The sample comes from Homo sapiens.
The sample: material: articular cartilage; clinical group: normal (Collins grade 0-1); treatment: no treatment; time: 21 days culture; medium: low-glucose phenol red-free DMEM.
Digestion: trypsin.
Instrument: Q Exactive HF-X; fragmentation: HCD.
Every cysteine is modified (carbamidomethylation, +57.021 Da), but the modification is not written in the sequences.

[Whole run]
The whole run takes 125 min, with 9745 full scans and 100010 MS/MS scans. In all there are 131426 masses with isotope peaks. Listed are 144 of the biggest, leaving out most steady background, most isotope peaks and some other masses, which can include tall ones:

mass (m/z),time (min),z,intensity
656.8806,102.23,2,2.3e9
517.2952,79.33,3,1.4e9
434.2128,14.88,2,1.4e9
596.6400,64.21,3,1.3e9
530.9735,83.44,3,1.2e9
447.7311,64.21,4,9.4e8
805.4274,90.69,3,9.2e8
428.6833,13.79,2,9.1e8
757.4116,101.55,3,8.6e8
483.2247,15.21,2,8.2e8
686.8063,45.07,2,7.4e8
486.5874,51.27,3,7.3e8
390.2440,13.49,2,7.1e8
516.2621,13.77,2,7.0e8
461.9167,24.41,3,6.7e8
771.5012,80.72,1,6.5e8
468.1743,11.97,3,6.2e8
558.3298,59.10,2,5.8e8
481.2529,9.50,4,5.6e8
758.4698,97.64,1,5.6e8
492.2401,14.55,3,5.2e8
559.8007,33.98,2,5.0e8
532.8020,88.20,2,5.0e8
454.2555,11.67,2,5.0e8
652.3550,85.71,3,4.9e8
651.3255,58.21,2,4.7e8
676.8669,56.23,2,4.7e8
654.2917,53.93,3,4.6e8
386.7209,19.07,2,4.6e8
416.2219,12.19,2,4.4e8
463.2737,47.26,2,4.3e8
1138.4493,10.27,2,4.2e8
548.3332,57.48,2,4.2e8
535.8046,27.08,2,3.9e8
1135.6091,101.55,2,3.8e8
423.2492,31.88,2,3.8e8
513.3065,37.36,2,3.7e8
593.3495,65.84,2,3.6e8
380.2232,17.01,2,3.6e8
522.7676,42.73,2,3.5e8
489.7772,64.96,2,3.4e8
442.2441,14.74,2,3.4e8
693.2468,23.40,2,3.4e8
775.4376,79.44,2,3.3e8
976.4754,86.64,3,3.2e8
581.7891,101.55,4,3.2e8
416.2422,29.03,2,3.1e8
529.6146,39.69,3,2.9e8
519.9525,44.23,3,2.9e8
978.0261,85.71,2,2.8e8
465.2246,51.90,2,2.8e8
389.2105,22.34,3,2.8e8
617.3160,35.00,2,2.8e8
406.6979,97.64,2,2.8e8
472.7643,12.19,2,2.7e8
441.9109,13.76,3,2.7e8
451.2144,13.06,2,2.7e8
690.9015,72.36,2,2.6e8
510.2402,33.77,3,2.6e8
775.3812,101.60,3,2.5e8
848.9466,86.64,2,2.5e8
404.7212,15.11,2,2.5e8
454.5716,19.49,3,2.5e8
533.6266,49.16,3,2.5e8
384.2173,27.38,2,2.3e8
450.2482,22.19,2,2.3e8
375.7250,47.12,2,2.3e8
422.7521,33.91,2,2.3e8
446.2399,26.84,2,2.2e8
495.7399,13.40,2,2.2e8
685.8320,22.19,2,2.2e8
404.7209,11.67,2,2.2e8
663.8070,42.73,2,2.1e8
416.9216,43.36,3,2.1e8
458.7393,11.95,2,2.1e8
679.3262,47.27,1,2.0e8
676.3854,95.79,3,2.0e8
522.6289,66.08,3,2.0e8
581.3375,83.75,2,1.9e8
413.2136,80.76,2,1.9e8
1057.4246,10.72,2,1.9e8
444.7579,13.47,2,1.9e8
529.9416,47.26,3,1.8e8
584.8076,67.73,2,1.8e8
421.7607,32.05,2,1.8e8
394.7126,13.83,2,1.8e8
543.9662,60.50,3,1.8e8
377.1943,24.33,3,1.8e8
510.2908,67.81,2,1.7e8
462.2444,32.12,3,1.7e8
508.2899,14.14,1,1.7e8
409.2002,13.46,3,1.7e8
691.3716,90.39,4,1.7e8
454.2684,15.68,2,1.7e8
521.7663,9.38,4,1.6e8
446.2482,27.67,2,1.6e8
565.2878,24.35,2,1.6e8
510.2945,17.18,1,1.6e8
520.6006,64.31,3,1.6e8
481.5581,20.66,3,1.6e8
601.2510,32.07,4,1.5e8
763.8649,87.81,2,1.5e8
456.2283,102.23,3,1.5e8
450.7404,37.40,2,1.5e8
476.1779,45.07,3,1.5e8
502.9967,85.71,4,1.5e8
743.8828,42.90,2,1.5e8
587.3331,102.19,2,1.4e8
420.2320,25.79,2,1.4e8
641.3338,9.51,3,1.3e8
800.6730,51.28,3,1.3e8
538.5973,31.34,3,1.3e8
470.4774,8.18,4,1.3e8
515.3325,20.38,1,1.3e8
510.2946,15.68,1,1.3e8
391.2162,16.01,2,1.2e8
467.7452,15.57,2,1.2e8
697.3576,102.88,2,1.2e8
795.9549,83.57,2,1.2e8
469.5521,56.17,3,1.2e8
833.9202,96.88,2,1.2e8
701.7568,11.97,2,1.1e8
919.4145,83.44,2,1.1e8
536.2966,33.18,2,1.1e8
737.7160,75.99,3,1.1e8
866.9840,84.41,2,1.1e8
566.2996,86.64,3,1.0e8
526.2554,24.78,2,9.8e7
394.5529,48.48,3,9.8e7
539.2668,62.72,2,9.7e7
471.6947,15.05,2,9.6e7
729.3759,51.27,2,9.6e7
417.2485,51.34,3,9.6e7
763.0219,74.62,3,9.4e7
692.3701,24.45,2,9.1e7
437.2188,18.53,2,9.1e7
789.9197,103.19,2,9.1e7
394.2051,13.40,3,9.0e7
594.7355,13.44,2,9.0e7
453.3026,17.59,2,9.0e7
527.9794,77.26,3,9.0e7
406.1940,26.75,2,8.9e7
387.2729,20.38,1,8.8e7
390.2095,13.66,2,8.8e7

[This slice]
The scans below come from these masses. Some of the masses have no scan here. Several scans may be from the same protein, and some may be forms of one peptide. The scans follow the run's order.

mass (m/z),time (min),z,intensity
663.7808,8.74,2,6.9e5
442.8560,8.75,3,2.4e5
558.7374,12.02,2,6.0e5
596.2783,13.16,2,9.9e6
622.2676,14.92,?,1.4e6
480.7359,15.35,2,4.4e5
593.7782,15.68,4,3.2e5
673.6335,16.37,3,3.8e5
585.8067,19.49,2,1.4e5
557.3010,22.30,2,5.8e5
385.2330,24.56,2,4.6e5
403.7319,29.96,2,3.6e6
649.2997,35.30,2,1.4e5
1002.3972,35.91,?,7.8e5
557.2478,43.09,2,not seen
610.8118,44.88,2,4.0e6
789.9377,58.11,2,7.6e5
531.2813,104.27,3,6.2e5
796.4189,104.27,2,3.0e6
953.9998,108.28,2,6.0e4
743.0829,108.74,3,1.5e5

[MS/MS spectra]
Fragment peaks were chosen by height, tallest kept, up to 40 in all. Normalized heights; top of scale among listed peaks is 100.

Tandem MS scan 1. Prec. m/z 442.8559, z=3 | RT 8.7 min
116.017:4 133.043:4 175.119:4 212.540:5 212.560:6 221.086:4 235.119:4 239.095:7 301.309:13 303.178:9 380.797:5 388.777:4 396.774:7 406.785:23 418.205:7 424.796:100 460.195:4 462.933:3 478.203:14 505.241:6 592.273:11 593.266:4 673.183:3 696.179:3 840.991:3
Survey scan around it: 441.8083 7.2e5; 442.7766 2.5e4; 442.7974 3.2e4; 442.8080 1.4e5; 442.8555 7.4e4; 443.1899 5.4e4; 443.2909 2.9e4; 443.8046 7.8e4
Peak identities: y1 +R (175.119) | y3 +AG (303.178) | y4 +D (418.205) | y5 +S (505.241) | y6 +S (592.273) | b2 +HP (235.119) | b4 +QD (478.203) | b4-H2O (460.195) | immonium C(cam) (133.043)
Proposed sequence: HPQDPCSSDAGR - very strong
Source protein: Isoform 2 of Chordin-like protein 2 (CHRDL2, Q6WN34-2) (or a close relative)

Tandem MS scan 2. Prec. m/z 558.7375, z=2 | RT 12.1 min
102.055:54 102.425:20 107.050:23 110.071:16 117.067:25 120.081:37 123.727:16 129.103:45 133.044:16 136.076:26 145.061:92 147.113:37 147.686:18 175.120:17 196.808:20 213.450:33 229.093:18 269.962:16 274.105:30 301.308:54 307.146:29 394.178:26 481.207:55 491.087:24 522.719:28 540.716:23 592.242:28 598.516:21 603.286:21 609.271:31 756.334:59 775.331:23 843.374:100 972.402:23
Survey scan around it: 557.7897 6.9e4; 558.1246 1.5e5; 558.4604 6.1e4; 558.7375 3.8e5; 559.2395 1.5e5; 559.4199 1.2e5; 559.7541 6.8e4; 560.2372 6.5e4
Peak identities: y1 +K (147.113) | y2 +C (307.146) | y3 +S (394.178) | y4 +S (481.207) | y5 +Q (609.271) | y6 +F (756.334) | y7 +S (843.374) | y8 +E (972.402) | b2 +SG (145.061) | b3 +E (274.105) | y1-H2O (129.103) | y5-NH3 (592.242) | a2 (117.067) | immonium E (102.055) | immonium F (120.081) | immonium C(cam) (133.044)
Proposed sequence: SGESFQSSCK - very strong
Source protein: CCN family member 2 (CCN2, P29279)

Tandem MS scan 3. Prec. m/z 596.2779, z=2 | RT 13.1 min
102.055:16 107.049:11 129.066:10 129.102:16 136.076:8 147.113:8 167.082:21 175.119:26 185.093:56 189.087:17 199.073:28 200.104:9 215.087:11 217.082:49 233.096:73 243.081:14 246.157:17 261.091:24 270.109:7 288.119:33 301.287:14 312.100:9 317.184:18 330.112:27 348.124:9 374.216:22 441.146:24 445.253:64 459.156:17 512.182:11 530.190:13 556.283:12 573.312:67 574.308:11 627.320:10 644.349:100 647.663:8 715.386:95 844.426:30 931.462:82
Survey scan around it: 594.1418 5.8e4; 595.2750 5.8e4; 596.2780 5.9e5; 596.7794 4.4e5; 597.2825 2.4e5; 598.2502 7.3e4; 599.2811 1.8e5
Peak identities: y1 +R (175.119) | y2 +A (246.157) | y3 +Q (374.216) | y4 +A (445.253) | y5 +Q (573.312) | y6 +A (644.349) | y7 +A (715.386) | y8 +E (844.426) | y9 +S (931.462) | b2 +EM (261.091) | b3 +S (348.124) | y5-NH3 (556.283) | y6-NH3 (627.320) | b2-H2O (243.081) | b3-H2O (330.112) | b4-H2O (459.156) | b5-H2O (530.190) | a1 (102.055) | a2 (233.096) | internal-SE-CO (189.087) | internal-SE-H2O (199.073) | internal-AQ (200.104) | internal-SE (217.082) | internal-SEA-H2O (270.109) | internal-SEA (288.119)
Proposed sequence: EMSEAAQAQAR - very strong
Source protein: Cartilage intermediate layer protein 2 (CILP2, Q8IUL8)

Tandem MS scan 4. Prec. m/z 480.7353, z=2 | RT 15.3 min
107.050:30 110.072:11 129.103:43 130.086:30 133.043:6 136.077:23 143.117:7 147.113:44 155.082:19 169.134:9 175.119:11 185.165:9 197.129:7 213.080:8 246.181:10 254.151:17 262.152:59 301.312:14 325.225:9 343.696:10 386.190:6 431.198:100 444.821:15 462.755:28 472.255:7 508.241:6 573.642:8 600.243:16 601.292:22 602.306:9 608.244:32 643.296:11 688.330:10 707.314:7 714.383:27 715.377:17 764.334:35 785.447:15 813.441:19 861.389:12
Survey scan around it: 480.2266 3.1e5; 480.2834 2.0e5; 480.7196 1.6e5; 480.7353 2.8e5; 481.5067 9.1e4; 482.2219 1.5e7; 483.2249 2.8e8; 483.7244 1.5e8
Peak identities: y1 +R (175.119) | y2 +S (262.152) | y5 +CAD (608.244) | y6 +V (707.314) | y7 +G (764.334) | y8 +P (861.389) | y8++ (431.198) | b2 +VP (197.129) | b3 +G (254.151) | a2 (169.134) | internal-PGVCAD (600.243) | immonium C(cam) (133.043)
Proposed sequence: VPGVCADSR - very strong
Source protein: Cartilage intermediate layer protein 2 (CILP2, Q8IUL8)

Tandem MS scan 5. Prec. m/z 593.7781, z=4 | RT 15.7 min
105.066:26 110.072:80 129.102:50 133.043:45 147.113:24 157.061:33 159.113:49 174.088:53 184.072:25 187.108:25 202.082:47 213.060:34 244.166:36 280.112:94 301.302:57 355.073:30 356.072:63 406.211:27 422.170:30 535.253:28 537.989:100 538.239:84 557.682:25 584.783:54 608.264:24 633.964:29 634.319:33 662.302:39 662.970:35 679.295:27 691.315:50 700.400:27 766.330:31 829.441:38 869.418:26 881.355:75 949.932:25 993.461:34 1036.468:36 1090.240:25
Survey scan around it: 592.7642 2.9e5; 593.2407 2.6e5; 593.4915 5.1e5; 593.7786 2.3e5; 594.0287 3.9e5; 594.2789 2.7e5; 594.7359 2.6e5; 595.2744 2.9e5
Peak identities: y1 +K (147.113) | y2 +P (244.166) | y6 (700.400) | y7 +E (829.441) | y15++ (869.418) | y17+++ +SC (662.302) | y18++ +S (1036.468) | y18+++ (691.315) | b2 +NS (202.082) | y1-H2O (129.102) | y7-H2O++ (406.211) | b2-H2O (184.072) | a2 (174.088) | immonium H (110.072) | immonium C(cam) (133.043)
Proposed sequence: NSVSSCDQEHQSALEEAKQPK - strong
Source protein: SPARC-related modular calcium-binding protein 2 (SMOC2, Q9H3U7)

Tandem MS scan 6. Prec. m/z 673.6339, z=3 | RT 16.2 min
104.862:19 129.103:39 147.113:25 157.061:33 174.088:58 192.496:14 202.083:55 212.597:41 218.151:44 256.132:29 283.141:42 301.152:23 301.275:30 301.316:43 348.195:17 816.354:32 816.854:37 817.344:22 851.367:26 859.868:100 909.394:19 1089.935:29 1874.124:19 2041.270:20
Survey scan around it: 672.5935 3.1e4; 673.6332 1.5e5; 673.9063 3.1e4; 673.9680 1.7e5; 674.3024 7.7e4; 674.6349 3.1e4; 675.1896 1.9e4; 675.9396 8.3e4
Compared with scan 5, the neutral mass is about 353.20 Da lighter. The peaks in common include that scan's b2 and y1. Moved by the same mass, divided by the ion's charge: that scan's y18++ to 859.868 (y15++ here).
Peak identities: y1 +K (147.113) | y2 +A (218.151) | y14++ (816.354) | y15++ +S (859.868) | y16++ +V (909.394) | b2 +NS (202.083) | b3 +V (301.152) | y1-H2O (129.103) | y15-NH3++ (851.367) | b3-H2O (283.141) | a2 (174.088) | y14++ 13C (816.854)
Proposed sequence: NSVSSCDQEHQSALEEAK - strong
Source protein: SPARC-related modular calcium-binding protein 2 (SMOC2, Q9H3U7)

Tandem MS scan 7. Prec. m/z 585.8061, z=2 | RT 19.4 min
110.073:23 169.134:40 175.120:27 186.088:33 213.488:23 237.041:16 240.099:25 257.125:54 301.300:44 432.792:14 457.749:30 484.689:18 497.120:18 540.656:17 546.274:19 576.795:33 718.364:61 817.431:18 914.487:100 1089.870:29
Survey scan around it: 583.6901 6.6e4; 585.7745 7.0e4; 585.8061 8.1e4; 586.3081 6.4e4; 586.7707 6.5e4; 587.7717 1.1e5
Peak identities: y1 +R (175.120) | y4 +SHF (546.274) | y6 +TA (718.364) | y7 +V (817.431) | y8 +P (914.487) | y8++ (457.749) | b2 +QG (186.088) | b3 +A (257.125) | b3-NH3 (240.099) | prec-H2O++ (576.795) | immonium H (110.073)
Proposed sequence: QGAPVTASHFR - very strong
Source protein: Cartilage intermediate layer protein 2 (CILP2, Q8IUL8)

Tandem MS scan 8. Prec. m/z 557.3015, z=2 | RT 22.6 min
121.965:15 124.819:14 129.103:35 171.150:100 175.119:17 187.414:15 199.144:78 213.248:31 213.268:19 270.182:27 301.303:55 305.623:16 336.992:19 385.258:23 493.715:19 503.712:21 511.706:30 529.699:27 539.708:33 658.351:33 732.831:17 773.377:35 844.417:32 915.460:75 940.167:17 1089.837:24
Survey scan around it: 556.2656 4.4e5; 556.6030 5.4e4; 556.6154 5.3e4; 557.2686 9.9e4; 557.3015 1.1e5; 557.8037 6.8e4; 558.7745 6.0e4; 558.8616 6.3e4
Peak identities: y1 +R (175.119) | y3 +PL (385.258) | y6 +SGE (658.351) | y7 +D (773.377) | y8 +A (844.417) | y9 +A (915.460) | b2 +VV (199.144) | b3 +A (270.182) | a2 (171.150)
Proposed sequence: VVAADSGEPLR - very strong
Source protein: Cartilage intermediate layer protein 2 (CILP2, Q8IUL8)

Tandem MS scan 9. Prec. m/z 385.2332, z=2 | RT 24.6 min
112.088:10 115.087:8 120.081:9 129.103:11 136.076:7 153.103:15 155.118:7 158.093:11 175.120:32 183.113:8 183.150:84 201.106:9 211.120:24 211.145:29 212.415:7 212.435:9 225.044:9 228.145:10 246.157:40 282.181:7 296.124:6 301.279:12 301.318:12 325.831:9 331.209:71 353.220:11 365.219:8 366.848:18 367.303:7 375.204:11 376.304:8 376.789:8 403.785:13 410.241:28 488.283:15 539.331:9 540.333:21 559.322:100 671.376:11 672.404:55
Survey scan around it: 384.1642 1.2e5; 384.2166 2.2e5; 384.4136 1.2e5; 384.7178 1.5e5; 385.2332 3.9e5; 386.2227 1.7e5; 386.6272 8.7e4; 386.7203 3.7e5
Peak identities: y1 +R (175.120) | y2 +A (246.157) | y3 +E (375.204) | y4 +L (488.283) | y5 +A (559.322) | y6 +L (672.404) | b2 +PL (211.145) | b3 +A (282.181) | y1-NH3 (158.093) | y2-H2O (228.145) | a2 (183.150) | immonium R-NH3 (112.088)
Proposed sequence: PLALEAR - very strong
Source protein: Cartilage intermediate layer protein 2 (CILP2, Q8IUL8)

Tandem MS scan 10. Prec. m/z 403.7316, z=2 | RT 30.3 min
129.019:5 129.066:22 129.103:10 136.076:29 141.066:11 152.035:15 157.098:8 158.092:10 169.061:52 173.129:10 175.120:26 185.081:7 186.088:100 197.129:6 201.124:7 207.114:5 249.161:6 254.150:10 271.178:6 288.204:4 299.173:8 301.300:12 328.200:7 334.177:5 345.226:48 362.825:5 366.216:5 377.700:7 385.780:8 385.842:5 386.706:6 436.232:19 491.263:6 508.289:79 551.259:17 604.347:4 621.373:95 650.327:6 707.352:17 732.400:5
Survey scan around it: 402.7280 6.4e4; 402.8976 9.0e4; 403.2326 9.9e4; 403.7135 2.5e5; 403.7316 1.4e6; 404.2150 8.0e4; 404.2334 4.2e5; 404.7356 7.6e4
Peak identities: y1 +R (175.120) | y2 +L (288.204) | y3 +G (345.226) | y4 +Y (508.289) | y5 +L (621.373) | b2 +GQ (186.088) | b3 +L (299.173) | y3-NH3 (328.200) | y4-NH3 (491.263) | y5-NH3 (604.347) | y6-NH3 (732.400) | b2-NH3 (169.061) | a2 (158.092) | a3 (271.178) | internal-LYG (334.177) | immonium Y (136.076)
Proposed sequence: GQLYGLR - very strong
Source protein: Cartilage intermediate layer protein 2 (CILP2, Q8IUL8)

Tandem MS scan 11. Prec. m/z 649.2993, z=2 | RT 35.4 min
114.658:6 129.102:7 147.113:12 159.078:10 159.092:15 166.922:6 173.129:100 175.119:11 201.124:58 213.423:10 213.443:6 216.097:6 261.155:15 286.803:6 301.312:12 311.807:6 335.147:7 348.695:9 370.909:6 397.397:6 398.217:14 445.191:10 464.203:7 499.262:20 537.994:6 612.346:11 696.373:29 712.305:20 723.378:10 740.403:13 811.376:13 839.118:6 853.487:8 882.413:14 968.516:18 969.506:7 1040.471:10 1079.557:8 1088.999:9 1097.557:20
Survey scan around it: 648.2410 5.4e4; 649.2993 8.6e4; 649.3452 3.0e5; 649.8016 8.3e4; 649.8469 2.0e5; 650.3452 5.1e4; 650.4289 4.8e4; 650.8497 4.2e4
Peak identities: y1 +R (175.119) | y2 +C (335.147) | y5 +TFQ(deam) (712.305) | y6 +V (811.376) | y7 +A (882.413) | y9 +GT (1040.471) | a2 (159.078)
Proposed sequence: ADAGTAVTFQ(deam)CR - strong
Source protein: Cartilage intermediate layer protein 2 (CILP2, Q8IUL8)

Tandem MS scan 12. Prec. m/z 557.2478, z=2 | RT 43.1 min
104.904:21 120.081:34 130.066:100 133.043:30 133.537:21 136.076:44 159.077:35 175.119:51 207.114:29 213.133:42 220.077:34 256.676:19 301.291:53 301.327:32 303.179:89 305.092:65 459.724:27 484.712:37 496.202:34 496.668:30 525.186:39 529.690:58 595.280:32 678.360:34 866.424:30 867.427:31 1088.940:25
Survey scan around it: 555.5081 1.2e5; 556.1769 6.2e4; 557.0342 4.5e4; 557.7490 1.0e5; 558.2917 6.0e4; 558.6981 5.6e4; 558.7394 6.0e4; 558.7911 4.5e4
Peak identities: y1 +R (175.119) | y2 +Q (303.179) | y5 +LFD (678.360) | y7 +GM (866.424) | b3 +CSG (305.092) | a1 (133.043) | a2 (220.077) | immonium F (120.081) | y7 13C (867.427)
Proposed sequence: CSGMLFDQR - very strong
Source protein: Cartilage intermediate layer protein 2 (CILP2, Q8IUL8)

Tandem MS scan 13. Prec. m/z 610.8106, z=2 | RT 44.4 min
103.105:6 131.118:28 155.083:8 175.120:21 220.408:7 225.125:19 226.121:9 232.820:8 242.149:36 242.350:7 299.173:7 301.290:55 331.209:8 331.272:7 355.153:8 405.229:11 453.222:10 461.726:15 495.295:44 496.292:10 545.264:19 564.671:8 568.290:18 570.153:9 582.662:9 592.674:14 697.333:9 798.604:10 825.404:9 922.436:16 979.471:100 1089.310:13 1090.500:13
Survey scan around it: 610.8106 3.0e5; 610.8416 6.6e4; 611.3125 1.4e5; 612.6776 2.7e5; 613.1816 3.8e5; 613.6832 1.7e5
Peak identities: y1 +R (175.120) | y3 +MV (405.229) | y4 +Y (568.290) | y5 +E (697.333) | y6 +Q (825.404) | y7 +P (922.436) | y7++ (461.726) | y8 +G (979.471) | b2 +IQ (242.149) | b3 +G (299.173) | y7-NH3++ (453.222) | y9-NH3 (1090.500) | y9-H2O++ (545.264) | b2-NH3 (225.125) | internal-GP (155.083)
Proposed sequence: IQGPQEYMVR - very strong
Source protein: Cartilage intermediate layer protein 2 (CILP2, Q8IUL8)

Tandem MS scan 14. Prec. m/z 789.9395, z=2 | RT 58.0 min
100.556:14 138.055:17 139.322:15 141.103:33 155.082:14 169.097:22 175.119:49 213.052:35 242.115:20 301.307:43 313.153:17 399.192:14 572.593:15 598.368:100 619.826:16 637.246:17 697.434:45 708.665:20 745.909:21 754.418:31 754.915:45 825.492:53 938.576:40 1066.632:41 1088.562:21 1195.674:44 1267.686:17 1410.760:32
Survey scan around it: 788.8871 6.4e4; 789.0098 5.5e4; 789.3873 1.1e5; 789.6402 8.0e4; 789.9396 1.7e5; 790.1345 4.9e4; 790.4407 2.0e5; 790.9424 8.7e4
Peak identities: y1 +R (175.119) | y6 (598.368) | y7 +V (697.434) | y8 +Q (825.492) | y9 +L (938.576) | y10 +Q (1066.632) | y11 +E (1195.674) | y14 +GSA (1410.760) | y15++ +P (754.418) | b2 +AP (169.097) | b4 +GS (313.153) | y15-NH3++ (745.909) | a2 (141.103) | internal-PG (155.082) | internal-PGS (242.115) | y15++ 13C (754.915)
Proposed sequence: APGSAEQLQVGPVAVR - very strong
Source protein: Cartilage intermediate layer protein 2 (CILP2, Q8IUL8)

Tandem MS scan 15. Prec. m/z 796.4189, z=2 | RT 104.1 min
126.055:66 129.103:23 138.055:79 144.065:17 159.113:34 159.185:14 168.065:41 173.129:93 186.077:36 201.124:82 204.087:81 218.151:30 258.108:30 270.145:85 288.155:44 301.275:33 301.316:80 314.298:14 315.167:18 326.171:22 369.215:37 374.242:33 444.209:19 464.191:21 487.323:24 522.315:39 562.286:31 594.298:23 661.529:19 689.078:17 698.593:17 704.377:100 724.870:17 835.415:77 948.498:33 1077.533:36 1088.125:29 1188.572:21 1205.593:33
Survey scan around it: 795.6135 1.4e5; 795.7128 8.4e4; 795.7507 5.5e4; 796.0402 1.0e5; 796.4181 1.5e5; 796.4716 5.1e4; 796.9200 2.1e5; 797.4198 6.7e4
Peak identities: y2 +AK (218.151) | y4 +GV (374.242) | y5 +L (487.323) | y7 +GC (704.377) | y8 +M (835.415) | y9 +L (948.498) | y10 +E (1077.533) | y11 +Q (1205.593) | b2 +SI (201.124) | b3 +S (288.155) | y1-H2O (129.103) | y11-NH3 (1188.572) | y11-H2O++ (594.298) | b3-H2O (270.145) | b4-H2O (369.215) | a2 (173.129) | internal-QE (258.108) | internal-SVQ (315.167) | internal-SVQE (444.209)
Proposed sequence: SISVQELMGCLGVAK - very strong
Source protein: SPARC-related modular calcium-binding protein 2 (SMOC2, Q9H3U7)

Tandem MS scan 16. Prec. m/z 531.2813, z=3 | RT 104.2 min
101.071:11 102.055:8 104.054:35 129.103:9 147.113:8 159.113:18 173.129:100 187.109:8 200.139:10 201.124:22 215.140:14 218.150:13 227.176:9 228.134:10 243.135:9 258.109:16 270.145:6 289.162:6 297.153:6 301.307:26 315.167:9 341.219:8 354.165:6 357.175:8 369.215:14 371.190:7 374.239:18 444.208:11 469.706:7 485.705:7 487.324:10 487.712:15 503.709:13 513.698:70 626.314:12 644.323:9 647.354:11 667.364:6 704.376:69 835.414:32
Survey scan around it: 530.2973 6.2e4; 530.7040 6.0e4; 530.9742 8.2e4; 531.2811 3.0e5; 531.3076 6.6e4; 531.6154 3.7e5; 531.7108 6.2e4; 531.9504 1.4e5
Same neutral mass as scan 15, in a different charge state and at about the same time. Shared peaks include that scan's b2, y2, y4, y5, y7 and y8.
Peak identities: y1 +K (147.113) | y2 +A (218.150) | y3++ +V (159.113) | y4 +G (374.239) | y5 +L (487.324) | y6 +C (647.354) | y7 +G (704.376) | y8 +M (835.414) | b2 +SI (201.124) | b6 (644.323) | y1-H2O (129.103) | y2-H2O (200.139) | b3-H2O (270.145) | b4-H2O (369.215) | b6-H2O (626.314) | a2 (173.129) | internal-SV (187.109) | internal-EL-CO (215.140) | internal-VQ (228.134) | internal-EL (243.135) | internal-QE (258.109) | internal-SVQ-H2O (297.153) | internal-SVQ (315.167) | internal-LGVA (341.219) | internal-VQE (357.175) | internal-QEL (371.190) | internal-SVQE (444.208) | immonium Q (101.071) | immonium E (102.055) | immonium M (104.054)
Proposed sequence: SISVQELMGCLGVAK - very strong
Source protein: SPARC-related modular calcium-binding protein 2 (SMOC2, Q9H3U7)

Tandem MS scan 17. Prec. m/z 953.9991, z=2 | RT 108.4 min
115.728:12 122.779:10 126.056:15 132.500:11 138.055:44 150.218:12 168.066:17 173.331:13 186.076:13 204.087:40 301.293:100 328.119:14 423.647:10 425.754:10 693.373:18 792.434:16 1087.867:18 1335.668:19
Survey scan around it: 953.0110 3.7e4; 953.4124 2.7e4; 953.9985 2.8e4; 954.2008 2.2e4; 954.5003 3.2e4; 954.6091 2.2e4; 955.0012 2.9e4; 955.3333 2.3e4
Peak identities: y6 (693.373) | y7 +V (792.434) | y12 (1335.668) | b3-H2O (328.119)
Proposed sequence: ETDLLLDDSLVSIFGNR - weak
Source protein: Peroxiredoxin-5, mitochondrial (PRDX5, P30044), if the peptide is right

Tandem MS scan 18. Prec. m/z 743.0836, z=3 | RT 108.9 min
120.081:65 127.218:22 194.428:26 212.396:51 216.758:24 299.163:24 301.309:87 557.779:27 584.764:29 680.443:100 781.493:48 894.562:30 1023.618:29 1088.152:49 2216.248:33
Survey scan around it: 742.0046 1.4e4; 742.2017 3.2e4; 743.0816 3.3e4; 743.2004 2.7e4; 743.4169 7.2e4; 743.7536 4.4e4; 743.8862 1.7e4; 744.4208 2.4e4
Peak identities: y6 (680.443) | y7 +T (781.493) | y8 +I (894.562) | y9 +E (1023.618) | immonium F (120.081)
Proposed sequence: MSVQPTVSLGGFEITPPVVLR - weak
Source protein: Nucleophosmin (NPM1, P06748), if the peptide is right

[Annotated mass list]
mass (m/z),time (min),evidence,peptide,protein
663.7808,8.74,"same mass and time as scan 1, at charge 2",HPQDPCSSDAGR,CHRDL2 (or a close relative)
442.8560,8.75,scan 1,HPQDPCSSDAGR,CHRDL2 (or a close relative)
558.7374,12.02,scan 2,SGESFQSSCK,CCN2
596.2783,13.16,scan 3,EMSEAAQAQAR,CILP2
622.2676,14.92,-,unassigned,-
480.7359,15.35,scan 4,VPGVCADSR,CILP2
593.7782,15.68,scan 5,NSVSSCDQEHQSALEEAKQPK,SMOC2
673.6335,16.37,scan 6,NSVSSCDQEHQSALEEAK,SMOC2
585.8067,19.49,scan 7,QGAPVTASHFR,CILP2
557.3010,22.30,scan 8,VVAADSGEPLR,CILP2
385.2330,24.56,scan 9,PLALEAR,CILP2
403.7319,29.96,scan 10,GQLYGLR,CILP2
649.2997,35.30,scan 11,ADAGTAVTFQ(deam)CR,CILP2
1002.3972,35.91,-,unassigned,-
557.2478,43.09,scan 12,CSGMLFDQR,CILP2
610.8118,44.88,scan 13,IQGPQEYMVR,CILP2
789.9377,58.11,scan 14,APGSAEQLQVGPVAVR,CILP2
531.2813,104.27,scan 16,SISVQELMGCLGVAK,SMOC2
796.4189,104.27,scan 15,SISVQELMGCLGVAK,SMOC2
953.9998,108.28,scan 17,ETDLLLDDSLVSIFGNR (uncertain),"PRDX5, if the peptide is right"
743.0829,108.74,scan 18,MSVQPTVSLGGFEITPPVVLR (uncertain),"NPM1, if the peptide is right"

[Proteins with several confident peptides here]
- Scans 3, 4, 7, 8, 9, 10, 11, 12, 13 and 14: 10 peptides of Cartilage intermediate layer protein 2 (CILP2, Q8IUL8). These scans cover residues 93-99, 248-256, 479-489, 649-664, 888-898, 945-954, 967-973, 995-1003, 1094-1105 and 1132-1142 of its 1156 residues.
- Scans 5, 6, 15 and 16: 3 peptides of SPARC-related modular calcium-binding protein 2 (SMOC2, Q9H3U7). These scans cover residues 211-231 and 403-417 of its 446 residues.